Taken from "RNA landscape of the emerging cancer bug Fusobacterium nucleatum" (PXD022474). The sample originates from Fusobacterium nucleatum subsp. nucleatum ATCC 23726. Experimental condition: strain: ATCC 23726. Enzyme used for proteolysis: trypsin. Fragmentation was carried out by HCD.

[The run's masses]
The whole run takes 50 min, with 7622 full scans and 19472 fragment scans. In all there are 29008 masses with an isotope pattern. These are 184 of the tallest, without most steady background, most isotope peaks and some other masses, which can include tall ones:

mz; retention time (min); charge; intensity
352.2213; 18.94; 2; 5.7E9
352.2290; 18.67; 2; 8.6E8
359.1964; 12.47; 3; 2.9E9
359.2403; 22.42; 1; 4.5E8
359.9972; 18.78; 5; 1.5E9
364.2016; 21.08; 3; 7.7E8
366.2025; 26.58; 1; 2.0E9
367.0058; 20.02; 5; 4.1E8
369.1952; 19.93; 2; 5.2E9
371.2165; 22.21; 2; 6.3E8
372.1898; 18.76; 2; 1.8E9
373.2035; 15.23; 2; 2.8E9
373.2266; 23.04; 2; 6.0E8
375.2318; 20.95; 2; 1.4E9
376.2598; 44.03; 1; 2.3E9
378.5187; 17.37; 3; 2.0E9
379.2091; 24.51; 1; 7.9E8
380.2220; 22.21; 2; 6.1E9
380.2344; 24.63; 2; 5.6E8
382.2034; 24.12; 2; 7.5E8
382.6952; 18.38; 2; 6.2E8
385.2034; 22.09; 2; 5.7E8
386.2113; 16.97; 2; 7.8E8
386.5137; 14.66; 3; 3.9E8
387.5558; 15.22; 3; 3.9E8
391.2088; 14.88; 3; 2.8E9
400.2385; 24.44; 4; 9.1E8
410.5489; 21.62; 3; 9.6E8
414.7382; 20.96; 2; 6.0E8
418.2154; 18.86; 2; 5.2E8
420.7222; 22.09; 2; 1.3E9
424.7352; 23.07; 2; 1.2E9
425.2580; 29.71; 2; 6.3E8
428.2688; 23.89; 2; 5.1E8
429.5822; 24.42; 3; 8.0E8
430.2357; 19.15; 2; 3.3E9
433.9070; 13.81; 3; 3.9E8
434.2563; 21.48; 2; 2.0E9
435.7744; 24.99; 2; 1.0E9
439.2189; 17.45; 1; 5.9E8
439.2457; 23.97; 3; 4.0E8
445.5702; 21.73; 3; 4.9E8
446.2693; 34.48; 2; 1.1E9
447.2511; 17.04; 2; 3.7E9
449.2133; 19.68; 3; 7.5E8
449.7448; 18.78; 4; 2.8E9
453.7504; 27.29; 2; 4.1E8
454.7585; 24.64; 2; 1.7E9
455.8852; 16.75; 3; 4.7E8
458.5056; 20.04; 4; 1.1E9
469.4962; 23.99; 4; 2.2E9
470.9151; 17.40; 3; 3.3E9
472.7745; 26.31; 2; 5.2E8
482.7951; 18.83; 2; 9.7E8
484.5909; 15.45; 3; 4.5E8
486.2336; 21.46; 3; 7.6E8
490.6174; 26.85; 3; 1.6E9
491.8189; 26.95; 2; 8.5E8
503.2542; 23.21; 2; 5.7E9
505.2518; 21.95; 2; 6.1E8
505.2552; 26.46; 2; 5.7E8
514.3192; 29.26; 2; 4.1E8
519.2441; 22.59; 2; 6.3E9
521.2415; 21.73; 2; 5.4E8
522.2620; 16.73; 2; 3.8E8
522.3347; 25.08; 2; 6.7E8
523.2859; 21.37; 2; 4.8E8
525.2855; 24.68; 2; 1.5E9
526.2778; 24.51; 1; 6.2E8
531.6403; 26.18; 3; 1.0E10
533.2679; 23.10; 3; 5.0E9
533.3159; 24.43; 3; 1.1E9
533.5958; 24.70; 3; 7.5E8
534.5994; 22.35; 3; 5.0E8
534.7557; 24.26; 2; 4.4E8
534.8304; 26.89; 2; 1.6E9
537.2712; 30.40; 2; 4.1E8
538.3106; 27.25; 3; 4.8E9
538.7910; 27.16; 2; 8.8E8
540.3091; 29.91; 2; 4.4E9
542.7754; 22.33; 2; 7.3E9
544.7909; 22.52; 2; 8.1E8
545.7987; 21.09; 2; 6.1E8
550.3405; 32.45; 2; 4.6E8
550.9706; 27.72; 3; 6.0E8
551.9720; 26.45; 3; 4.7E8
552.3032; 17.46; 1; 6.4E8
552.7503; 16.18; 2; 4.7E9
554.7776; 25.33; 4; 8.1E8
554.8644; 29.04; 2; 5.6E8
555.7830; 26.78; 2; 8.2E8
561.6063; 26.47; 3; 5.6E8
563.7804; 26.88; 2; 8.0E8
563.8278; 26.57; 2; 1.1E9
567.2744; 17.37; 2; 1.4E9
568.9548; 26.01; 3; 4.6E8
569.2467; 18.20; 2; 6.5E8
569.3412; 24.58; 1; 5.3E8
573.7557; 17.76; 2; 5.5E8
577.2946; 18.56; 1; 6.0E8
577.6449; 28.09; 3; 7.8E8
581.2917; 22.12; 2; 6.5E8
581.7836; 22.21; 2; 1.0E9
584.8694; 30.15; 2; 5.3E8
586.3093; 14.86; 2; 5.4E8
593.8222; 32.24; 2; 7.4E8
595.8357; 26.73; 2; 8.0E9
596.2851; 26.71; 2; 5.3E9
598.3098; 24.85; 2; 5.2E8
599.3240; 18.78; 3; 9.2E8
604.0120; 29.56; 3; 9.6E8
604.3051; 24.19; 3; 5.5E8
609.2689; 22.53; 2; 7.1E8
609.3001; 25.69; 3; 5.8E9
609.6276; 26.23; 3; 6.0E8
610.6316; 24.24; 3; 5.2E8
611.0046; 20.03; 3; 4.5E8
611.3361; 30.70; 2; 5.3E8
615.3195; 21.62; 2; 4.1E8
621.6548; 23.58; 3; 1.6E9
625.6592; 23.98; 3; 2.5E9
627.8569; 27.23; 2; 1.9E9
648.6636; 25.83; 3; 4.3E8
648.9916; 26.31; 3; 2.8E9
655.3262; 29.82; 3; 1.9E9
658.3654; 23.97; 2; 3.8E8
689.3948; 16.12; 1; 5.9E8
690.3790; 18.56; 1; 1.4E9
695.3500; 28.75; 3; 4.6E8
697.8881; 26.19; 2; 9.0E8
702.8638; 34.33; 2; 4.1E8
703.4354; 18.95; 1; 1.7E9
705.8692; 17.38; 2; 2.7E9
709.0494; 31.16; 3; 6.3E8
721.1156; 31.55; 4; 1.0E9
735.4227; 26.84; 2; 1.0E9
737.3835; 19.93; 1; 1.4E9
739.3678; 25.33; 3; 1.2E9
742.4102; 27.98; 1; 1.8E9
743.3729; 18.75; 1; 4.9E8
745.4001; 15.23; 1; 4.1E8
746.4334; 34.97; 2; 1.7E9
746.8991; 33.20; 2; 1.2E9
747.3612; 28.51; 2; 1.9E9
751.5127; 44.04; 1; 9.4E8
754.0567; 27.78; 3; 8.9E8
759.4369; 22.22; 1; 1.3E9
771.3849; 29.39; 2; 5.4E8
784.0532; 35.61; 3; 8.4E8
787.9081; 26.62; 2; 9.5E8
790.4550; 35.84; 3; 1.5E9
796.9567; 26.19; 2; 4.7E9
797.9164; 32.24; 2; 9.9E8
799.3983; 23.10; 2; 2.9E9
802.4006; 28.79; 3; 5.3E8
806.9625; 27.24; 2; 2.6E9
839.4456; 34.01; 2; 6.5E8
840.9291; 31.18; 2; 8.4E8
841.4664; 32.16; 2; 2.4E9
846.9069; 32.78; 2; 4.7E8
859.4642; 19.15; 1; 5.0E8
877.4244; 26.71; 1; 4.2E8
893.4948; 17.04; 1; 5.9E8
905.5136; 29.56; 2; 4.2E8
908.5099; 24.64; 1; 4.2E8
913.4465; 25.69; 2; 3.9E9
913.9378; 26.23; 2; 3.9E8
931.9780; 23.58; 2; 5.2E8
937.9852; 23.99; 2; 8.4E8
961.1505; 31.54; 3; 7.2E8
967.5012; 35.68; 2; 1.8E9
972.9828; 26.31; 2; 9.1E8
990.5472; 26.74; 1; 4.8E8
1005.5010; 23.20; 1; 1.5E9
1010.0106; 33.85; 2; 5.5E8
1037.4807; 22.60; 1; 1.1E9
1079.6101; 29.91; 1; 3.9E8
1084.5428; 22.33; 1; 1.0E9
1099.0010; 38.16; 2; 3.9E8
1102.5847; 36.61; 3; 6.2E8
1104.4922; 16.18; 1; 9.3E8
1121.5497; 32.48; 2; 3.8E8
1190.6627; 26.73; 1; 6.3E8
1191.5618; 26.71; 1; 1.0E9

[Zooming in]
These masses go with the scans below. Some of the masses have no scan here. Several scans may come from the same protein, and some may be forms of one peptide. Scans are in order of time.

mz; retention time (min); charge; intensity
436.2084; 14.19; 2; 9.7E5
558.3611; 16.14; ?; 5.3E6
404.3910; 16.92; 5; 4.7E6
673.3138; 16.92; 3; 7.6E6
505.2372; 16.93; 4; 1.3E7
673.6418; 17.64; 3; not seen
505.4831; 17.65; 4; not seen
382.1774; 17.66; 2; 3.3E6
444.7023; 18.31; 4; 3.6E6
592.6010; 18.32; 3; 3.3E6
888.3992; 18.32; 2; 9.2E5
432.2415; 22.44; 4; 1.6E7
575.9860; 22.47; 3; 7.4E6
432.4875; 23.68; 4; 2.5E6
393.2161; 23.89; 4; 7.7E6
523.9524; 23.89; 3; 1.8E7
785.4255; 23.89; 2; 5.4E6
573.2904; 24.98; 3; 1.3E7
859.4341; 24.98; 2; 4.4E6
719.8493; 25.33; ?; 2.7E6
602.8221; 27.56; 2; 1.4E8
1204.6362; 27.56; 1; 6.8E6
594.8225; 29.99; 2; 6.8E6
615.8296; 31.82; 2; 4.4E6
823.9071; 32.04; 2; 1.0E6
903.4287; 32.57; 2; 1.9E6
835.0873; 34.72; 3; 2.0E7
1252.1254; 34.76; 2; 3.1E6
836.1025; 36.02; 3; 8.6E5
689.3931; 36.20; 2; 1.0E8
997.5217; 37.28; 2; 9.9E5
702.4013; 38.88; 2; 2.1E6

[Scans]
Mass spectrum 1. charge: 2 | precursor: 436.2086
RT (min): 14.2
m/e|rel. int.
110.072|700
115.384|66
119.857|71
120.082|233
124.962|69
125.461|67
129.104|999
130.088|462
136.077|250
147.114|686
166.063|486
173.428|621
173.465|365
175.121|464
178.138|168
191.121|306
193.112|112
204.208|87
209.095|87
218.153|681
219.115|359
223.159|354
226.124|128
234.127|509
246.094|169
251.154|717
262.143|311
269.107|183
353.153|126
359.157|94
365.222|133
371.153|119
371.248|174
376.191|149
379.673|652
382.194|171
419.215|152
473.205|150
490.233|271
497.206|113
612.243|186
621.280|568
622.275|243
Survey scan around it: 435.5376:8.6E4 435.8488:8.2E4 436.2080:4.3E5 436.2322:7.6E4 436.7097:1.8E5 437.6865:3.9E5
Explained peaks:
147.11: y1
262.14: y2
376.19: y3
490.23: y4
621.28: y5
379.67: y6^2+
251.15: b2
382.19: b3
129.10: y1-18
130.09: y1-17
359.16: y3-17
473.21: y4-17
371.15: y6-17^2+
223.16: a2
110.07: H immonium
What it could be:
1) LHMNNDK, near certain
From: DNA polymerase III, beta subunit (dnaN, D5RFT5)

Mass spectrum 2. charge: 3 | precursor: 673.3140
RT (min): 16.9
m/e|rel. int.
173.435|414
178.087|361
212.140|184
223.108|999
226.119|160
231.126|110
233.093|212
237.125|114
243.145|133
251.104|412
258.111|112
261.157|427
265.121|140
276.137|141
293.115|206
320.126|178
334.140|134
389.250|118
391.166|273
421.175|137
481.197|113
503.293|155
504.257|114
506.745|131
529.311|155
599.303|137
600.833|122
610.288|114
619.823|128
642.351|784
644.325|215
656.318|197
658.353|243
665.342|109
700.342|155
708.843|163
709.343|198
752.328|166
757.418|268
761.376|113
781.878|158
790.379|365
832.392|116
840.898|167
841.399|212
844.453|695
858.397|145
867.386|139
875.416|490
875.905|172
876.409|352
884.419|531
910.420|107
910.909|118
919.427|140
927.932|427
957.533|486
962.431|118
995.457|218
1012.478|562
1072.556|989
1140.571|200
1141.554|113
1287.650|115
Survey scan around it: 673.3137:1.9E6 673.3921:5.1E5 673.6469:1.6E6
Explained peaks:
261.16: y2
389.25: y3
503.29: y4
761.38: y6
875.42: y7
1012.48: y8
506.75: y8^2+
1140.57: y9
1287.65: y10
644.33: y10^2+
708.84: y11^2+
790.38: y12^2+
840.90: y13^2+
884.42: y14^2+
927.93: y15^2+
251.10: b2
243.15: y2-18
858.40: y7-17
995.46: y8-17
700.34: y11-17^2+
781.88: y12-17^2+
832.39: y13-17^2+
875.91: y14-17^2+
919.43: y15-17^2+
233.09: b2-18
320.13: b3-18
421.18: b4-18
223.11: a2
293.12: int(YE)
709.34: y11^2+ isotope
841.40: y13^2+ isotope
876.41: y14-17^2+ isotope
What it could be:
1) YSSTYEFKHNEENKNK, near certain
From: DNA polymerase III, beta subunit (dnaN, D5RFT5)

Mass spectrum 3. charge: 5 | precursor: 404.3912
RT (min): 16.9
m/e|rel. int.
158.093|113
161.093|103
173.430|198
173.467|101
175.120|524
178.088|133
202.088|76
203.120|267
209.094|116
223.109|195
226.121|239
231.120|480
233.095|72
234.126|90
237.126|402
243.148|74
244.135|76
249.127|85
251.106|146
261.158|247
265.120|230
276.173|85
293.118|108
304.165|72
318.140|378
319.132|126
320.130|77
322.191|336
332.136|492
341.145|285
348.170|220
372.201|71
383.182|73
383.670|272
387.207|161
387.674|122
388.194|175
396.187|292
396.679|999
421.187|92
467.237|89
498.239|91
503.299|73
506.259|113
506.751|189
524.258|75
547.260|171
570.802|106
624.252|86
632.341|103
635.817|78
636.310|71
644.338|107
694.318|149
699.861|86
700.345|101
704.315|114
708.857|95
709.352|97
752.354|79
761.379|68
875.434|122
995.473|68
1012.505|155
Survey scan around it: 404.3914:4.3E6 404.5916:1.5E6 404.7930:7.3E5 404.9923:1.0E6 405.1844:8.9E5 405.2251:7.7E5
Same neutral mass as scan 2, at another charge and at about the same time. The peaks in common include that scan's b2, y2, y4, y6, y7, y8^2+, y10^2+ and y11^2+.
Explained peaks:
261.16: y2
503.30: y4
632.34: y5
761.38: y6
875.43: y7
1012.51: y8
506.75: y8^2+
570.80: y9^2+
644.34: y10^2+
708.86: y11^2+
251.11: b2
243.15: y2-18
244.14: y2-17
995.47: y8-17
498.24: y8-17^2+
635.82: y10-17^2+
700.35: y11-17^2+
233.10: b2-18
320.13: b3-18
223.11: a2
709.35: y11^2+ isotope
What it could be:
1) YSSTYEFKHNEENKNK, near certain
From: DNA polymerase III, beta subunit (dnaN, D5RFT5)

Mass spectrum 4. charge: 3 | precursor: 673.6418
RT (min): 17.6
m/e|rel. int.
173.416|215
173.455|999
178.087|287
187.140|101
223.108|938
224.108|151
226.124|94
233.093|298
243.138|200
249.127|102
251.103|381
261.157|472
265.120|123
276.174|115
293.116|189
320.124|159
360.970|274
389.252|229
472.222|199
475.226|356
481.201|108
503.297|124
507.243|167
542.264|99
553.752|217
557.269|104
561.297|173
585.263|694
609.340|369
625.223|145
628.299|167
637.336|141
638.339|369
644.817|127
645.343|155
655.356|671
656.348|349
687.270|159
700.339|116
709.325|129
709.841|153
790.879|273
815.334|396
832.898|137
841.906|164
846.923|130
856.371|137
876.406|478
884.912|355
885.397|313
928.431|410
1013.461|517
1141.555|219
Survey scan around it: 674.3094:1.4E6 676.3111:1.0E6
Compared with scan 2, this peptide measures about 0.98 Da heavier. Recurring here: that scan's b2, y2, y3 and y4. Moved by the same mass, divided by the ion's charge: scan 2's y7 to 876.41, y8 to 1013.46, y8^2+ to 507.24, y9 to 1141.56, y10^2+ to 644.82.
Explained peaks:
261.16: y2
389.25: y3
503.30: y4
876.41: y7
1013.46: y8
507.24: y8^2+
1141.56: y9
644.82: y10^2+
790.88: y12^2+
884.91: y14^2+
928.43: y15^2+
251.10: b2
700.34: y11-18^2+
233.09: b2-18
320.12: b3-18
223.11: a2
What it could be:
1) YSSTYEFKHN[Deamidated]EENKNK, very likely
2) YSSTYEFKHNEEN[Deamidated]KNK, long shot
The peaks do not settle the modification site.
From: DNA polymerase III, beta subunit (dnaN, D5RFT5)

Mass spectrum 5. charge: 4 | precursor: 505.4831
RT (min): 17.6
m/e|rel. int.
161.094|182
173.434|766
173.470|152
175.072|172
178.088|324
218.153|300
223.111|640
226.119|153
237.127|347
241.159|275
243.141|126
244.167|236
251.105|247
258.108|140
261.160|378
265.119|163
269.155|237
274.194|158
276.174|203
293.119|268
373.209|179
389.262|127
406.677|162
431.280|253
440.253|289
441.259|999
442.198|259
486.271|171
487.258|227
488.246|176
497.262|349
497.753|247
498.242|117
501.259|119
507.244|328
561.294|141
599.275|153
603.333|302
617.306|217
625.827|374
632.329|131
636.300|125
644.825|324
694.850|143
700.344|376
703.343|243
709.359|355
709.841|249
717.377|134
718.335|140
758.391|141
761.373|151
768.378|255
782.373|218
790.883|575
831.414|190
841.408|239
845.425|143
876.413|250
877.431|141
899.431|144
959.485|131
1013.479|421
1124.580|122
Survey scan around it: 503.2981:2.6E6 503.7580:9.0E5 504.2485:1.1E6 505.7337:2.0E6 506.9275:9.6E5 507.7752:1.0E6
Explained peaks:
261.16: y2
876.41: y7
1013.48: y8
507.24: y8^2+
644.83: y10^2+
790.88: y12^2+
841.41: y13^2+
251.11: b2
486.27: y4-18
487.26: y4-17
498.24: y8-18^2+
700.34: y11-18^2+
782.37: y12-17^2+
223.11: a2
What it could be:
1) YSSTYEFKHNEEN[Deamidated]KNK, toss-up
2) YSSTYEFKHN[Deamidated]EENKNK, toss-up
The peaks do not settle the modification site.
From: DNA polymerase III, beta subunit (dnaN, D5RFT5)

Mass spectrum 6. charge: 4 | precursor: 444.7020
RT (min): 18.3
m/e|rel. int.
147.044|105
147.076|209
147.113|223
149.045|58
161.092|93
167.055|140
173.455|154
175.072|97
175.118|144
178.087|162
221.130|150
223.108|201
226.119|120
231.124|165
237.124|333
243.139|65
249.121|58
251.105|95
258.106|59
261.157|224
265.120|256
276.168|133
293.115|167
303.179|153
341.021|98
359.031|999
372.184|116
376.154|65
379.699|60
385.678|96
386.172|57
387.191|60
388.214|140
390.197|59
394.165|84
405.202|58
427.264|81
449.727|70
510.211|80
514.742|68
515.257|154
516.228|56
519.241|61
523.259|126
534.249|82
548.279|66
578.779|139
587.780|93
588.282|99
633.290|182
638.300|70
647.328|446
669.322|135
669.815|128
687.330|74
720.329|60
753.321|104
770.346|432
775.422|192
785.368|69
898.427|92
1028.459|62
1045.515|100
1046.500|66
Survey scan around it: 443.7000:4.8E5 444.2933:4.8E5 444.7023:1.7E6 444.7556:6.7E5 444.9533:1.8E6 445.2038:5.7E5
Compared with scan 3, the neutral mass is about 242.14 Da lighter. Shared peaks include that scan's b2 and y2. Shifted by that mass, divided by the ion's charge: scan 3's y5 to 390.20 (y3 here), y6 to 519.24 (y4 here), y7 to 633.29 (y5 here), y8^2+ to 385.68 (y6^2+ here), y9^2+ to 449.73 (y7^2+ here).
Explained peaks:
147.11: y1
261.16: y2
390.20: y3
519.24: y4
633.29: y5
770.35: y6
385.68: y6^2+
898.43: y7
449.73: y7^2+
1045.52: y8
523.26: y8^2+
587.78: y9^2+
669.32: y10^2+
251.11: b2
372.18: y3-18
753.32: y6-17
514.74: y8-17^2+
578.78: y9-18^2+
223.11: a2
376.15: int(TYE-18)
394.17: int(TYE)
588.28: y9^2+ isotope
What it could be:
1) YSSTYEFKHNEENK, near certain
From: DNA polymerase III, beta subunit (dnaN, D5RFT5)

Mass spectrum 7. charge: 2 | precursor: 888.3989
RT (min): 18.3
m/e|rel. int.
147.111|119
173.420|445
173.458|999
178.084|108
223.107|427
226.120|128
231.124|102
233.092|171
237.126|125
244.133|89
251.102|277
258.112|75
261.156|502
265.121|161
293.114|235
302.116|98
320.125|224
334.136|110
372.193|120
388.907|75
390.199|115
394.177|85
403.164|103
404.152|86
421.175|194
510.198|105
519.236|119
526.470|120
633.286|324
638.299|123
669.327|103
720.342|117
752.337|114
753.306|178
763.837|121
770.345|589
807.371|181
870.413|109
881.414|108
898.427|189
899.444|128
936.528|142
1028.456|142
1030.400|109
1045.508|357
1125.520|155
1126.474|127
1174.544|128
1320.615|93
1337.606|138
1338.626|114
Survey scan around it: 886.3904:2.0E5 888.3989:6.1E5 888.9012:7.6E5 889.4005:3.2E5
Same neutral mass as scan 6, in a different charge state and at about the same time. Recurring here: that scan's y1, y2, y3, y4, y5, y6, y7 and y8.
Explained peaks:
147.11: y1
261.16: y2
390.20: y3
519.24: y4
633.29: y5
770.35: y6
898.43: y7
1045.51: y8
1174.54: y9
1337.61: y10
251.10: b2
244.13: y2-17
372.19: y3-18
752.34: y6-18
753.31: y6-17
881.41: y7-17
233.09: b2-18
320.13: b3-18
421.18: b4-18
1125.52: b9-18
1126.47: b9-17
223.11: a2
293.11: int(YE)
What it could be:
1) YSSTYEFKHNEENK, near certain
From: DNA polymerase III, beta subunit (dnaN, D5RFT5)

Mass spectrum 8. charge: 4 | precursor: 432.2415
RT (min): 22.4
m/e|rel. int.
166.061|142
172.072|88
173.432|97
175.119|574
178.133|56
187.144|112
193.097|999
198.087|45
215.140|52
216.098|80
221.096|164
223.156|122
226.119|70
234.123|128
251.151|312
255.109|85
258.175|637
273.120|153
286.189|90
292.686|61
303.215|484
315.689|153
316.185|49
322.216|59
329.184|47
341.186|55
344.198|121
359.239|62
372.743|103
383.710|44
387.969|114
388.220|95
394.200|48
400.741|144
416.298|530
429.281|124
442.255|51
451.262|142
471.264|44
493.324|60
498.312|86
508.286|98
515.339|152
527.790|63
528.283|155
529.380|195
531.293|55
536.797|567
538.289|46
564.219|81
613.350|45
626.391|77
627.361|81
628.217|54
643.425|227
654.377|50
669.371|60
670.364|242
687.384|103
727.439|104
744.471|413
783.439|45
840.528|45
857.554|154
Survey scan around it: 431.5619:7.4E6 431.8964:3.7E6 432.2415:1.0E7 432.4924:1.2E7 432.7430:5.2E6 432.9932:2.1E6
Explained peaks:
175.12: y1
303.22: y2
416.30: y3
529.38: y4
643.43: y5
322.22: y5^2+
744.47: y6
372.74: y6^2+
857.55: y7
429.28: y7^2+
493.32: y8^2+
538.29: y13^3+
251.15: b2
286.19: y2-17
626.39: y5-17
727.44: y6-17
840.53: y7-17
223.16: a2
329.18: int(LTN)
What it could be:
1) LHM[Oxidation]NNDKLTNLLKR, near certain
From: DNA polymerase III, beta subunit (dnaN, D5RFT5)

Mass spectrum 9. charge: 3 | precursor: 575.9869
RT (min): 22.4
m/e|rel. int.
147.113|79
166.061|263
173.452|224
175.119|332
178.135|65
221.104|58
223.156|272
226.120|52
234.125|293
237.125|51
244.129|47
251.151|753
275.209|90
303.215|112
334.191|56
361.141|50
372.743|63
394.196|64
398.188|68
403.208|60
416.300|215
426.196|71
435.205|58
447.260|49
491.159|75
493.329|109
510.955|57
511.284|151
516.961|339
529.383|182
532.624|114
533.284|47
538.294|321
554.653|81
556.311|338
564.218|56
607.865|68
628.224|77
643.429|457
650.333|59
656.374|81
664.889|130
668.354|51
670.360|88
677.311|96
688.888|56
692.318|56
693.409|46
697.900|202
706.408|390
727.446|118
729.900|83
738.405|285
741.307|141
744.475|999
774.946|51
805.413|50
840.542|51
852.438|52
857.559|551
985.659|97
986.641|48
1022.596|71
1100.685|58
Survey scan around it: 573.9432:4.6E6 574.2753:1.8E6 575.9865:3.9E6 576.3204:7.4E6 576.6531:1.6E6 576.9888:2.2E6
The same neutral mass as scan 8, at another charge and at about the same time. Shared peaks include that scan's y3, y4, y5, y6, y6^2+, y7, y8^2+ and y13^3+.
Explained peaks:
175.12: y1
303.22: y2
416.30: y3
529.38: y4
643.43: y5
744.48: y6
372.74: y6^2+
857.56: y7
985.66: y8
493.33: y8^2+
1100.69: y9
607.87: y10^2+
664.89: y11^2+
738.41: y12^2+
538.29: y13^3+
251.15: b2
398.19: b3
741.31: b6
435.21: b7^2+
727.45: y6-17
840.54: y7-17
656.37: y11-17^2+
706.41: y12-64^2+
729.90: y12-17^2+
334.19: b3-64
426.20: b7-18^2+
223.16: a2
554.65: precursor-64^3+
244.13: int(DK)
491.16: int(M[Oxidation]NND)
What it could be:
1) LHM[Oxidation]NNDKLTNLLKR, near certain
From: DNA polymerase III, beta subunit (dnaN, D5RFT5)

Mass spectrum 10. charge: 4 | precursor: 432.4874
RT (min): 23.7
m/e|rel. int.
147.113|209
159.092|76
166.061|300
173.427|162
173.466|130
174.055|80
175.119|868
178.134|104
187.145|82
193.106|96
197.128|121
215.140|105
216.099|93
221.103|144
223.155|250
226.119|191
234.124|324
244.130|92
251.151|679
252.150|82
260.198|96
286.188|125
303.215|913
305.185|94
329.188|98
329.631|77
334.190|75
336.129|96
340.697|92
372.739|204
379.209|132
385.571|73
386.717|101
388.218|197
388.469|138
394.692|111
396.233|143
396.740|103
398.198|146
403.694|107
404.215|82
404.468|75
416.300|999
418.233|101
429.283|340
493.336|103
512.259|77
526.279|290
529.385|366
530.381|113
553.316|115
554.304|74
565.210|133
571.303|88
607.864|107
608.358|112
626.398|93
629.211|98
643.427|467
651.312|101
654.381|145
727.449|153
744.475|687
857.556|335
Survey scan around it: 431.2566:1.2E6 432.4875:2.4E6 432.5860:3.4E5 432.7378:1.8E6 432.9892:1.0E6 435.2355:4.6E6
Compared with scan 9, this peptide measures about 0.98 Da heavier. The peaks in common include scan 9's y2, y3, y4, y5, y6, y6^2+, y7 and y8^2+. Moved by the same mass, divided by the ion's charge: that scan's y10^2+ to 608.36.
Explained peaks:
175.12: y1
303.22: y2
416.30: y3
529.39: y4
643.43: y5
744.48: y6
372.74: y6^2+
857.56: y7
429.28: y7^2+
493.34: y8^2+
608.36: y10^2+
404.22: y13^4+
251.15: b2
286.19: y2-17
626.40: y5-17
727.45: y6-17
334.19: b3-64
223.16: a2
187.15: int(LT-28)
197.13: int(LT-18)
215.14: int(LT)
216.10: int(TN)
244.13: int(DK)
404.47: y13^4+ isotope
What it could be:
1) LHM[Oxidation]NN[Deamidated]DKLTNLLKR, toss-up
2) LHM[Oxidation]N[Deamidated]NDKLTNLLKR, toss-up
The peaks do not settle the modification site.
From: DNA polymerase III, beta subunit (dnaN, D5RFT5)

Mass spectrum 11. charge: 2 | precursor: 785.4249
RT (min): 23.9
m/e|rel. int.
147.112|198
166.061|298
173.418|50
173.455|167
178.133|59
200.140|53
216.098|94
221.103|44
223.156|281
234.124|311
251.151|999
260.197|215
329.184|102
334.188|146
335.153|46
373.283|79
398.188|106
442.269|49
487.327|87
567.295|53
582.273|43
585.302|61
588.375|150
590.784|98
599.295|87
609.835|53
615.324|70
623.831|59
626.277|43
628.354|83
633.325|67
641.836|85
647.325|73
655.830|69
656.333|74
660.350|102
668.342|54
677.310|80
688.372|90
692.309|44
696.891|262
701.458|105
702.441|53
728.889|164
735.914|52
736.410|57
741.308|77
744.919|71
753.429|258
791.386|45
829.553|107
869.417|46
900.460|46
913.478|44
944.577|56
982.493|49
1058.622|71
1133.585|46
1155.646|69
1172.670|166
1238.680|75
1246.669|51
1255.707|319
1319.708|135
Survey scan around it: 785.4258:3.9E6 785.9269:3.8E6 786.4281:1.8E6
Against scan 8, this peptide measures about 156.10 Da lighter. The peaks in common include scan 8's b2. Shifted by that mass: scan 8's y2 to 147.11 (y1 here), y3 to 260.20 (y2 here), y4 to 373.28 (y3 here), y5 to 487.33 (y4 here), y6 to 588.38 (y5 here).
Explained peaks:
147.11: y1
260.20: y2
373.28: y3
487.33: y4
588.38: y5
701.46: y6
829.55: y7
944.58: y8
1058.62: y9
1172.67: y10
1319.71: y11
660.35: y11^2+
728.89: y12^2+
251.15: b2
398.19: b3
626.28: b5
741.31: b6
982.49: b8
599.30: b10^2+
655.83: b11^2+
1155.65: y10-17
1255.71: y11-64
628.35: y11-64^2+
696.89: y12-64^2+
334.19: b3-64
590.78: b10-17^2+
1246.67: b11-64
647.33: b11-17^2+
223.16: a2
753.43: precursor-64^2+
216.10: int(TN)
329.18: int(LTN)
442.27: int(LTNL)
656.33: b11^2+ isotope
What it could be:
1) LHM[Oxidation]NNDKLTNLLK, near certain
From: DNA polymerase III, beta subunit (dnaN, D5RFT5)

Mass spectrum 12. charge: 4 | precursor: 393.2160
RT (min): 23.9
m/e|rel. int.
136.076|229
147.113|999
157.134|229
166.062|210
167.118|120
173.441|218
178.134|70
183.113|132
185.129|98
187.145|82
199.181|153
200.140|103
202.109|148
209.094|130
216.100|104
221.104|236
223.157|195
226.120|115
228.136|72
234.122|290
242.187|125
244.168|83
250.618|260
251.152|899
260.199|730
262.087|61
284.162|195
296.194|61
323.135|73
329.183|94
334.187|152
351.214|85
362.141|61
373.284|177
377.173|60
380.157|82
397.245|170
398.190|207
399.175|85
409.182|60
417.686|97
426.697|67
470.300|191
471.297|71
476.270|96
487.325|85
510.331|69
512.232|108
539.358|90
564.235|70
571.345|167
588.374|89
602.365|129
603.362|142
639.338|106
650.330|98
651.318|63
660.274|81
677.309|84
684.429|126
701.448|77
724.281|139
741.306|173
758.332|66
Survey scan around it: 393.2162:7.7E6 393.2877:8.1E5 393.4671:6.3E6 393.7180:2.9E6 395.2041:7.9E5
Same neutral mass as scan 11, in a different charge state and at about the same time. Shared peaks include scan 11's b3, b6, y1, y2, y3, y4, y5 and y6.
Explained peaks:
147.11: y1
260.20: y2
373.28: y3
187.15: y3^2+
487.33: y4
244.17: y4^2+
588.37: y5
701.45: y6
251.15: b2
398.19: b3
512.23: b4
741.31: b6
242.19: y2-18
470.30: y4-17
571.35: y5-17
684.43: y6-17
334.19: b3-64
677.31: b6-64
724.28: b6-17
426.70: b7-17^2+
223.16: a2
200.14: int(NL-28)
216.10: int(TN)
228.14: int(NL)
262.09: int(M[Oxidation]N)
329.18: int(LTN)
What it could be:
1) LHM[Oxidation]NNDKLTNLLK, near certain
From: DNA polymerase III, beta subunit (dnaN, D5RFT5)

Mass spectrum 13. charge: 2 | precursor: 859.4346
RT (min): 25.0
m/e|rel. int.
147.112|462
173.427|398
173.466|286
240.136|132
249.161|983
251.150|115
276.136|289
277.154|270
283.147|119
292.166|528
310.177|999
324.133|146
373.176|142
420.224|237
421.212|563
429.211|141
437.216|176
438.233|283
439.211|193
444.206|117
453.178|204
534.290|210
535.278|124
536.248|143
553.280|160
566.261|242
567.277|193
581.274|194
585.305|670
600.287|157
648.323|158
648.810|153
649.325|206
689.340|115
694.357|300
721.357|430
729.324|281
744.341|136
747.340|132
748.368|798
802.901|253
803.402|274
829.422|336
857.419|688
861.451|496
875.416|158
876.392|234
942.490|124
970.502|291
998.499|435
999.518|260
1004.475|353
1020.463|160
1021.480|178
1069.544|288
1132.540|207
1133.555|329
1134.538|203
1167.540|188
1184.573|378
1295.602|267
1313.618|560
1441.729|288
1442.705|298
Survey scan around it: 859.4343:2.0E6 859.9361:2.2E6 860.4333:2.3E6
Explained peaks:
147.11: y1
310.18: y2
438.23: y3
585.31: y4
748.37: y5
861.45: y6
998.50: y7
1069.54: y8
535.28: y8^2+
1184.57: y9
1313.62: y10
1441.73: y11
721.36: y11^2+
802.90: y12^2+
277.15: b2
534.29: b4
649.33: b5
857.42: b7
429.21: b7^2+
970.50: b8
1133.56: b9
567.28: b9^2+
292.17: y2-18
420.22: y3-18
421.21: y3-17
1167.54: y9-17
1295.60: y10-18
648.81: y10-17^2+
249.16: a2
829.42: a7
251.15: int(HL)
276.14: int(FQ)
324.13: int(DAH)
437.22: int(DAHL)
444.21: int(KEDA)
803.40: y12^2+ isotope
What it could be:
1) IYKEDAHLYFQYK, near certain
From: DNA polymerase III, beta subunit (dnaN, D5RFT5)

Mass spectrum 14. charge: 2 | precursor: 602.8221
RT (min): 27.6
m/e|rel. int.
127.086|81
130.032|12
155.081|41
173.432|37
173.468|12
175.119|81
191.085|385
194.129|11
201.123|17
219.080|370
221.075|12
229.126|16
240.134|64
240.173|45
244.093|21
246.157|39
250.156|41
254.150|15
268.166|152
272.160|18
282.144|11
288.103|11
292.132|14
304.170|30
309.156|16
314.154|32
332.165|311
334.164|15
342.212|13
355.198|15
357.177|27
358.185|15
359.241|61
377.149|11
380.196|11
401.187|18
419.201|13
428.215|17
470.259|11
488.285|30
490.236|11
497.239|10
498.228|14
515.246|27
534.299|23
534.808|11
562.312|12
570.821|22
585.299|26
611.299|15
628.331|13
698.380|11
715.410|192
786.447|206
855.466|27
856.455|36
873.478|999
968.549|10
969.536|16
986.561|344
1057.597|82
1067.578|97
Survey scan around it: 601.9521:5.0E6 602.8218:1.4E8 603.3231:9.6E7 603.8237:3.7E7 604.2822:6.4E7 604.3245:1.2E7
Explained peaks:
175.12: y1
246.16: y2
359.24: y3
488.29: y4
715.41: y6
786.45: y7
873.48: y8
986.56: y9
1057.60: y10
219.08: b2
332.17: b3
419.20: b4
490.24: b5
229.13: y2-17
342.21: y3-17
698.38: y6-17
855.47: y8-18
856.46: y8-17
968.55: y9-18
969.54: y9-17
155.08: b2-64
268.17: b3-64
314.15: b3-18
355.20: b4-64
401.19: b4-18
585.30: b6-18
191.09: a2
304.17: a3
570.82: precursor-64^2+
201.12: int(IS)
244.09: int(NE)
254.15: int(AIS-18)
272.16: int(AIS)
357.18: int(LNE)
428.22: int(ALNE)
470.26: int(LNEI)
What it could be:
1) M[Oxidation]AISALNEIAR, very likely
From: DNA polymerase III, beta subunit (dnaN, D5RFT5)

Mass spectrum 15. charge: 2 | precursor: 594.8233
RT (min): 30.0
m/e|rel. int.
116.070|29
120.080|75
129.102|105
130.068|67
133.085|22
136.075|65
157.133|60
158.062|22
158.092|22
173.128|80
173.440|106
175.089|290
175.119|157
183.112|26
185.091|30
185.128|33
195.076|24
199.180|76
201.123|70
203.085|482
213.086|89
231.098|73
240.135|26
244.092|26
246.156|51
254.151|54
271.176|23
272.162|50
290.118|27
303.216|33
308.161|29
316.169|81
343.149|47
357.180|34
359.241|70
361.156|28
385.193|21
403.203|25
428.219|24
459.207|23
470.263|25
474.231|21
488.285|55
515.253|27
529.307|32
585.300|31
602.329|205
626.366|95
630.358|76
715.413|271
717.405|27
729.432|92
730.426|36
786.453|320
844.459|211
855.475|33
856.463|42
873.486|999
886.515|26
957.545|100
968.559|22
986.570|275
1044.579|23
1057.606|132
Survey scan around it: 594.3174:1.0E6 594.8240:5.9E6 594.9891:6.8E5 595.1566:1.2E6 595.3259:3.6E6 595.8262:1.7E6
Compared with scan 14, this peptide measures about 16.00 Da lighter. Shared peaks include that scan's y2, y3, y4, y6, y7, y8, y9 and y10. Shifted by that mass: that scan's b2 to 203.09, b3 to 316.17, b4 to 403.20, b5 to 474.23.
Explained peaks:
175.12: y1
246.16: y2
359.24: y3
488.29: y4
602.33: y5
715.41: y6
786.45: y7
873.49: y8
986.57: y9
1057.61: y10
529.31: y10^2+
203.09: b2
316.17: b3
403.20: b4
474.23: b5
158.09: y1-17
585.30: y5-17
855.48: y8-18
856.46: y8-17
968.56: y9-18
385.19: b4-18
175.09: a2
157.13: int(AI-28)
173.13: int(IS-28)
183.11: int(IS-18)
185.13: int(AI)
201.12: int(IS)
244.09: int(NE)
254.15: int(AIS-18)
272.16: int(AIS)
357.18: int(LNE)
470.26: int(LNEI)
What it could be:
1) MAISALNEIAR, near certain
From: DNA polymerase III, beta subunit (dnaN, D5RFT5)

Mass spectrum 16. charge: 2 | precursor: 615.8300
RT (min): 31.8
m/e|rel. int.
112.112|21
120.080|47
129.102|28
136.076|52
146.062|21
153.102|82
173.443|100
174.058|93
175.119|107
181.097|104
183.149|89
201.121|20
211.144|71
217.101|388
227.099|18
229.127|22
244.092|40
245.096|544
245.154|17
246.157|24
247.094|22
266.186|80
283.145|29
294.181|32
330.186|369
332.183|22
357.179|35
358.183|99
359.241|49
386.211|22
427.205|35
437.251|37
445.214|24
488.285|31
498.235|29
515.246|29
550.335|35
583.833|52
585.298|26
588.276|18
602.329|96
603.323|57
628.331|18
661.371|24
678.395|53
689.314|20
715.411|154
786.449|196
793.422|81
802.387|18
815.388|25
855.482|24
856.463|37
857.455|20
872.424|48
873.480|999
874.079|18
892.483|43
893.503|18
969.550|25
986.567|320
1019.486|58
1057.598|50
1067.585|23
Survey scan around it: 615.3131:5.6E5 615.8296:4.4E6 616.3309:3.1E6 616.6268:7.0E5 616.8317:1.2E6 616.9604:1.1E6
Against scan 14, this peptide measures about 26.02 Da heavier. The peaks in common include that scan's y2, y3, y4, y6, y7, y8, y9 and y10. Shifted by that mass: that scan's b2 to 245.10, b3 to 358.18, b4 to 445.21.
Explained peaks:
175.12: y1
246.16: y2
359.24: y3
488.29: y4
602.33: y5
715.41: y6
786.45: y7
873.48: y8
437.25: y8^2+
986.57: y9
1057.60: y10
174.06: b1
245.10: b2
358.18: b3
445.21: b4
872.42: b8
229.13: y2-17
585.30: y5-17
855.48: y8-18
856.46: y8-17
969.55: y9-17
181.10: b2-64
294.18: b3-64
427.21: b4-18
498.24: b5-18
146.06: a1
217.10: a2
330.19: a3
583.83: precursor-64^2+
244.09: int(NE)
357.18: int(LNE)
What it could be:
1) [Delta:H(2)C(2)]-M[Oxidation]AISALNEIAR, very likely
From: DNA polymerase III, beta subunit (dnaN, D5RFT5)

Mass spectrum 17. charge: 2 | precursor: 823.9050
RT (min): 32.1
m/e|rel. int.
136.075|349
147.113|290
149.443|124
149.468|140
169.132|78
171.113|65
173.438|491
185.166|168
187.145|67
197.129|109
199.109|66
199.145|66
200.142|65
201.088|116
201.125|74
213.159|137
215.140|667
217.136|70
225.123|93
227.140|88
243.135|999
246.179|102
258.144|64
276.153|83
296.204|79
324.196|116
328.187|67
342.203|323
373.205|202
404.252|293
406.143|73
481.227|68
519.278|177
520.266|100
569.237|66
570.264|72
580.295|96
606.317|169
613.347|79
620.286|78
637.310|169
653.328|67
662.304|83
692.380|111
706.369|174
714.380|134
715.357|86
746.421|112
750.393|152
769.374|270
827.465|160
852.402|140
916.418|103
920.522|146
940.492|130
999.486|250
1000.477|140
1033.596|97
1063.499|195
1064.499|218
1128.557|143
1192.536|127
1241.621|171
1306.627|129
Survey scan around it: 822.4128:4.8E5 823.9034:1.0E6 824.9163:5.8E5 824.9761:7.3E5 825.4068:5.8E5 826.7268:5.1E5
Explained peaks:
147.11: y1
246.18: y2
404.25: y4
519.28: y5
606.32: y6
769.37: y7
916.42: y8
1192.54: y10
243.14: b2
342.20: b3
999.49: y9-64
225.12: b2-18
324.20: b3-18
215.14: a2
171.11: int(AV)
185.17: int(LV-28)
213.16: int(LV)
258.14: int(SAV)
136.08: Y immonium
What it could be:
1) ELVLEFM[Oxidation]YSN[Deamidated]SAVK, near certain
From: DNA polymerase III, beta subunit (dnaN, D5RFT5)

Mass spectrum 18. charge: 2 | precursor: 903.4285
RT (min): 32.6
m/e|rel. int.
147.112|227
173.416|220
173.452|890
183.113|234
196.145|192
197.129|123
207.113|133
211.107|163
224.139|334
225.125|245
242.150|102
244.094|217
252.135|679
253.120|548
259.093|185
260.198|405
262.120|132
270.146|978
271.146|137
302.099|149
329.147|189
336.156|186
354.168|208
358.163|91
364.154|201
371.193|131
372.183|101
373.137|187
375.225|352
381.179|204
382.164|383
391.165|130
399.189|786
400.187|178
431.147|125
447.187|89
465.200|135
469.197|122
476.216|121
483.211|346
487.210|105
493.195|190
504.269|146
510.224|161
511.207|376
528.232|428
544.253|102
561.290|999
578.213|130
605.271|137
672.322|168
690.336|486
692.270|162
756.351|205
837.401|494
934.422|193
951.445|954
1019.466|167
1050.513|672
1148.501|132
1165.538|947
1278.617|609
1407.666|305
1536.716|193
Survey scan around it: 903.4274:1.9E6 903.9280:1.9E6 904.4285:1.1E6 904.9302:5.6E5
Explained peaks: no ion series assigned
What it could be: no confident match

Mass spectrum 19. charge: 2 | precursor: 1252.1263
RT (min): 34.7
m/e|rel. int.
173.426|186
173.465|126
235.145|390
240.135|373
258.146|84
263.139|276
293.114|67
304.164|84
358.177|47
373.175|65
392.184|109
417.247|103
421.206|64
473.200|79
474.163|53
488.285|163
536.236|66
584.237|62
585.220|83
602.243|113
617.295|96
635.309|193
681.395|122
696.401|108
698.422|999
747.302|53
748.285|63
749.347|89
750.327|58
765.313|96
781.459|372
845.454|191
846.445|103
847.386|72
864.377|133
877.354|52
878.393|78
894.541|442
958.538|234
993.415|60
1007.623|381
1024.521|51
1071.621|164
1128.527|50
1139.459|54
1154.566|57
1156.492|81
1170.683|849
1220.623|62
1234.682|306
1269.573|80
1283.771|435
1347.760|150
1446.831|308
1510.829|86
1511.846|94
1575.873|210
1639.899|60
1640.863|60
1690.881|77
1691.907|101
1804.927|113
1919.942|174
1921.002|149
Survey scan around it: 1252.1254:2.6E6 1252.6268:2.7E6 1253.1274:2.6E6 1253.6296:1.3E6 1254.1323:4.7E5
Explained peaks:
304.16: y2
417.25: y3
488.29: y4
698.42: y6
845.45: y7
958.54: y8
1071.62: y9
1234.68: y10
1347.76: y11
1510.83: y12
1639.90: y13
263.14: b2
392.18: b3
635.31: b5
749.35: b6
864.38: b7
993.42: b8
1156.49: b9
1269.57: b10
681.40: y6-17
781.46: y7-64
894.54: y8-64
1007.62: y9-64
1283.77: y11-64
1446.83: y12-64
1575.87: y13-64
617.30: b5-18
1139.46: b9-17
235.15: a2
240.14: int(EK-18)
258.15: int(EK)
293.11: int(YE)
373.18: int(EKD)
421.21: int(YEK)
473.20: int(KDND)
536.24: int(YEKD)
What it could be:
1) VYEKDNDEYIYILM[Oxidation]PLALRE, near certain
From: DNA polymerase III, beta subunit (dnaN, D5RFT5)

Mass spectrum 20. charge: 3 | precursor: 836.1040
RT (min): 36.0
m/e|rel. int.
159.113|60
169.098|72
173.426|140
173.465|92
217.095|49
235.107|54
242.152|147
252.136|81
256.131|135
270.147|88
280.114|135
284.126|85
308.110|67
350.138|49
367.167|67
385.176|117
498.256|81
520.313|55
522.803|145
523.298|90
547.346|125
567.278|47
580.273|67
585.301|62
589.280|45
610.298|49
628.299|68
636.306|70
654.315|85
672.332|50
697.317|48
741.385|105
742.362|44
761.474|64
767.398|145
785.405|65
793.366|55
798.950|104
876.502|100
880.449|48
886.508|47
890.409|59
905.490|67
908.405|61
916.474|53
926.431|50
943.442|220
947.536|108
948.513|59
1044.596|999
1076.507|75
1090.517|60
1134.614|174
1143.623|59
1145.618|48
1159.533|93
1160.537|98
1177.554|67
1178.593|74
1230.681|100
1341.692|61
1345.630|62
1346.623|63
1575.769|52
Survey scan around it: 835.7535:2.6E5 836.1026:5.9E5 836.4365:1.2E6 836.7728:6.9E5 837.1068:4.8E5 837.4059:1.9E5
Explained peaks:
547.35: y5
761.47: y7
876.50: y8
947.54: y9
1044.60: y10
522.80: y10^2+
1230.68: y12
270.15: b2
385.18: b3
628.30: b5
741.39: b6
943.44: b8
1090.52: b9
1177.55: b10
589.28: b10^2+
252.14: b2-18
367.17: b3-18
610.30: b5-18
926.43: b8-17
1159.53: b10-18
1160.54: b10-17
580.27: b10-18^2+
1345.63: b12-18
1346.62: b12-17
242.15: a2
169.10: int(PA)
235.11: int(FS)
284.13: int(PAD)
350.14: int(SDF)
498.26: int(PADTI)
What it could be:
1) [Acetyl]-NIDKDISDFSVSVPADTISSIIK, likely
From: DNA polymerase III, beta subunit (dnaN, D5RFT5), if the peptide is right

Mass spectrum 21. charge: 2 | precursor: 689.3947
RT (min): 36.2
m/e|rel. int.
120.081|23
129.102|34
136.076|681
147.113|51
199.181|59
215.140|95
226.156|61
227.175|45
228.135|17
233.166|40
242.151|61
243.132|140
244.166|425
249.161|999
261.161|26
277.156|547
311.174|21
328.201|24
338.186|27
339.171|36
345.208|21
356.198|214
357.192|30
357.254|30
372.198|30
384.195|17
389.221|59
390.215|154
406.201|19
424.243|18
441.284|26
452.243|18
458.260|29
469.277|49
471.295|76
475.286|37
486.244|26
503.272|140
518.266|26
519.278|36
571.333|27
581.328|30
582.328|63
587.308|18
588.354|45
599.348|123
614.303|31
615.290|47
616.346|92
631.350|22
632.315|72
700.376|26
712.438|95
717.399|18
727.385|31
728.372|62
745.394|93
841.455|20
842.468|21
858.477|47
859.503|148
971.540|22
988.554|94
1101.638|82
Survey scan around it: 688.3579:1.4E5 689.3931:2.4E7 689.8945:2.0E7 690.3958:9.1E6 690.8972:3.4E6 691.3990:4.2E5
Explained peaks:
147.11: y1
244.17: y2
357.25: y3
471.30: y4
599.35: y5
712.44: y6
859.50: y7
988.55: y8
1101.64: y9
277.16: b2
519.28: b4
129.10: y1-18
226.16: y2-18
582.33: y5-17
842.47: y7-17
249.16: a2
199.18: int(LL-28)
227.18: int(LL)
228.14: int(NI)
233.17: int(FI-28)
242.15: int(IQ)
261.16: int(FI)
389.22: int(FIQ)
469.28: int(IQNI)
518.27: int(EFIQ)
120.08: F immonium
136.08: Y immonium
What it could be:
1) YLLEFIQNIPK, near certain
From: DNA polymerase III, beta subunit (dnaN, D5RFT5)

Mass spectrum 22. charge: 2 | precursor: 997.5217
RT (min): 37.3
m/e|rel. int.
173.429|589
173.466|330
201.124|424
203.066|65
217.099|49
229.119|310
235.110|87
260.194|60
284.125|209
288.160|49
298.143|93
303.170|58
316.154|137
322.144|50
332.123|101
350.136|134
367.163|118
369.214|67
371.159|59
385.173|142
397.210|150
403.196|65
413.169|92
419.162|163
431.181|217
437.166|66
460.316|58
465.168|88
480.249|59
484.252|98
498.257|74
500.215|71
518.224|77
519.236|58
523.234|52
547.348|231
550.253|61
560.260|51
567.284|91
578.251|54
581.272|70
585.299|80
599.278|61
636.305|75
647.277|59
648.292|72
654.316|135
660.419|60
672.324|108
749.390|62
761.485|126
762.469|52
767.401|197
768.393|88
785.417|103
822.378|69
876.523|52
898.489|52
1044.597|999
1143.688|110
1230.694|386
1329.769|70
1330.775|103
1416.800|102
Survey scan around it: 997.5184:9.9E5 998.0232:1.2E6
Explained peaks:
260.19: y2
460.32: y4
547.35: y5
660.42: y6
761.49: y7
1044.60: y10
1230.69: y12
1329.77: y13
1416.80: y14
229.12: b2
316.15: b3
431.18: b4
578.25: b5
298.14: b3-18
413.17: b4-18
647.28: b6-18
201.12: a2
288.16: a3
550.25: a5
203.07: int(SD)
217.10: int(FS-18)
235.11: int(FS)
284.13: int(PAD)
332.12: int(SDF-18)
350.14: int(SDF)
385.17: int(PADT)
437.17: int(SDFS)
498.26: int(PADTI)
1330.78: y13 isotope
What it could be:
1) DISDFSVSVPADTISSIIK, near certain
From: DNA polymerase III, beta subunit (dnaN, D5RFT5)

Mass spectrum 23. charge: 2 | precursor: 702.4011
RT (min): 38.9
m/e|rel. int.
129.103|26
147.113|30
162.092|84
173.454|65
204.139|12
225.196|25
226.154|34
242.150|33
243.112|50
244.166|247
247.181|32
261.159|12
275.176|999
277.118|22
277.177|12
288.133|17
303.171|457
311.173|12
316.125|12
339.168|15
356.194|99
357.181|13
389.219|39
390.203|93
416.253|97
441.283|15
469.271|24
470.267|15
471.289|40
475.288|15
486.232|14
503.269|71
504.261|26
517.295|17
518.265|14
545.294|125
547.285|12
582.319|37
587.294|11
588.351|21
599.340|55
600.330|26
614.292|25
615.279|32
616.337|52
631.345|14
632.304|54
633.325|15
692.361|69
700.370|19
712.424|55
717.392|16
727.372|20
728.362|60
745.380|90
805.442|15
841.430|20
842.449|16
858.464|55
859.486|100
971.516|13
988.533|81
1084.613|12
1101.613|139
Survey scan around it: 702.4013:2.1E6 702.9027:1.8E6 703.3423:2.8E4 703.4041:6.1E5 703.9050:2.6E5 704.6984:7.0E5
Compared with scan 21, the neutral mass is about 26.01 Da heavier. Recurring here: that scan's y1, y2, y4, y5, y6, y7 and y8. Shifted by that mass: scan 21's b2 to 303.17, b4 to 545.29.
Explained peaks:
147.11: y1
244.17: y2
471.29: y4
599.34: y5
712.42: y6
859.49: y7
988.53: y8
1101.61: y9
303.17: b2
416.25: b3
545.29: b4
692.36: b5
805.44: b6
129.10: y1-18
226.15: y2-18
582.32: y5-17
971.52: y8-17
1084.61: y9-17
162.09: a1
275.18: a2
517.30: a4
242.15: int(IQ)
261.16: int(FI)
277.12: int(EF)
389.22: int(FIQ)
469.27: int(IQNI)
What it could be:
1) [Delta:H(2)C(2)]-YLLEFIQNIPK, very likely
From: DNA polymerase III, beta subunit (dnaN, D5RFT5)

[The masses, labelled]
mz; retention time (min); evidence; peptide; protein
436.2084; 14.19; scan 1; LHMNNDK; dnaN
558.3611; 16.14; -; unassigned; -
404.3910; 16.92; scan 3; YSSTYEFKHNEENKNK; dnaN
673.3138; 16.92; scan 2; YSSTYEFKHNEENKNK; dnaN
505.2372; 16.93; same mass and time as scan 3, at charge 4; YSSTYEFKHNEENKNK; dnaN
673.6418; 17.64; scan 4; YSSTYEFKHN[Deamidated]EENKNK (site uncertain); dnaN
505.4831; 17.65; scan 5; YSSTYEFKHNEEN[Deamidated]KNK (site uncertain); dnaN
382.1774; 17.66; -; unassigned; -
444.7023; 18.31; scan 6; YSSTYEFKHNEENK; dnaN
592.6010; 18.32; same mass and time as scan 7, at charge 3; YSSTYEFKHNEENK; dnaN
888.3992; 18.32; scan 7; YSSTYEFKHNEENK; dnaN
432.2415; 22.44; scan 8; LHM[Oxidation]NNDKLTNLLKR; dnaN
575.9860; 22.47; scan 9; LHM[Oxidation]NNDKLTNLLKR; dnaN
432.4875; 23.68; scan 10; LHM[Oxidation]NN[Deamidated]DKLTNLLKR (site uncertain); dnaN
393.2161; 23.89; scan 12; LHM[Oxidation]NNDKLTNLLK; dnaN
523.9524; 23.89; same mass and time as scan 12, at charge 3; LHM[Oxidation]NNDKLTNLLK; dnaN
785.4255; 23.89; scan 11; LHM[Oxidation]NNDKLTNLLK; dnaN
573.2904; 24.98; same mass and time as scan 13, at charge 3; IYKEDAHLYFQYK; dnaN
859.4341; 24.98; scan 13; IYKEDAHLYFQYK; dnaN
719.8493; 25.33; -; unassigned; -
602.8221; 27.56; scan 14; M[Oxidation]AISALNEIAR; dnaN
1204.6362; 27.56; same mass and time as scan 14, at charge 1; M[Oxidation]AISALNEIAR; dnaN
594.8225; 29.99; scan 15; MAISALNEIAR; dnaN
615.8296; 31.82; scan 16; [Delta:H(2)C(2)]-M[Oxidation]AISALNEIAR; dnaN
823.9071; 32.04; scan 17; ELVLEFM[Oxidation]YSN[Deamidated]SAVK; dnaN
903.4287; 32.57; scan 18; unassigned; -
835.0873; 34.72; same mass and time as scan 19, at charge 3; VYEKDNDEYIYILM[Oxidation]PLALRE; dnaN
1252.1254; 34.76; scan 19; VYEKDNDEYIYILM[Oxidation]PLALRE; dnaN
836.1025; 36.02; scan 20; [Acetyl]-NIDKDISDFSVSVPADTISSIIK (uncertain); dnaN, if the peptide is right
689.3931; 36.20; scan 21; YLLEFIQNIPK; dnaN
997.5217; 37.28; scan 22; DISDFSVSVPADTISSIIK; dnaN
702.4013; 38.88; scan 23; [Delta:H(2)C(2)]-YLLEFIQNIPK; dnaN

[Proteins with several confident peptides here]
- Scans 1, 2, 3, 4, 5, 6, 7, 8, 9, 10, 11, 12, 13, 14, 15, 16, 17, 19, 21, 22 and 23: 11 peptides of DNA polymerase III, beta subunit (dnaN, D5RFT5). These scans cover residues 190-208, 220-232, 261-274, 287-313, 335-345 and 348-381 of its 381 residues. Scan 20 may belong here too.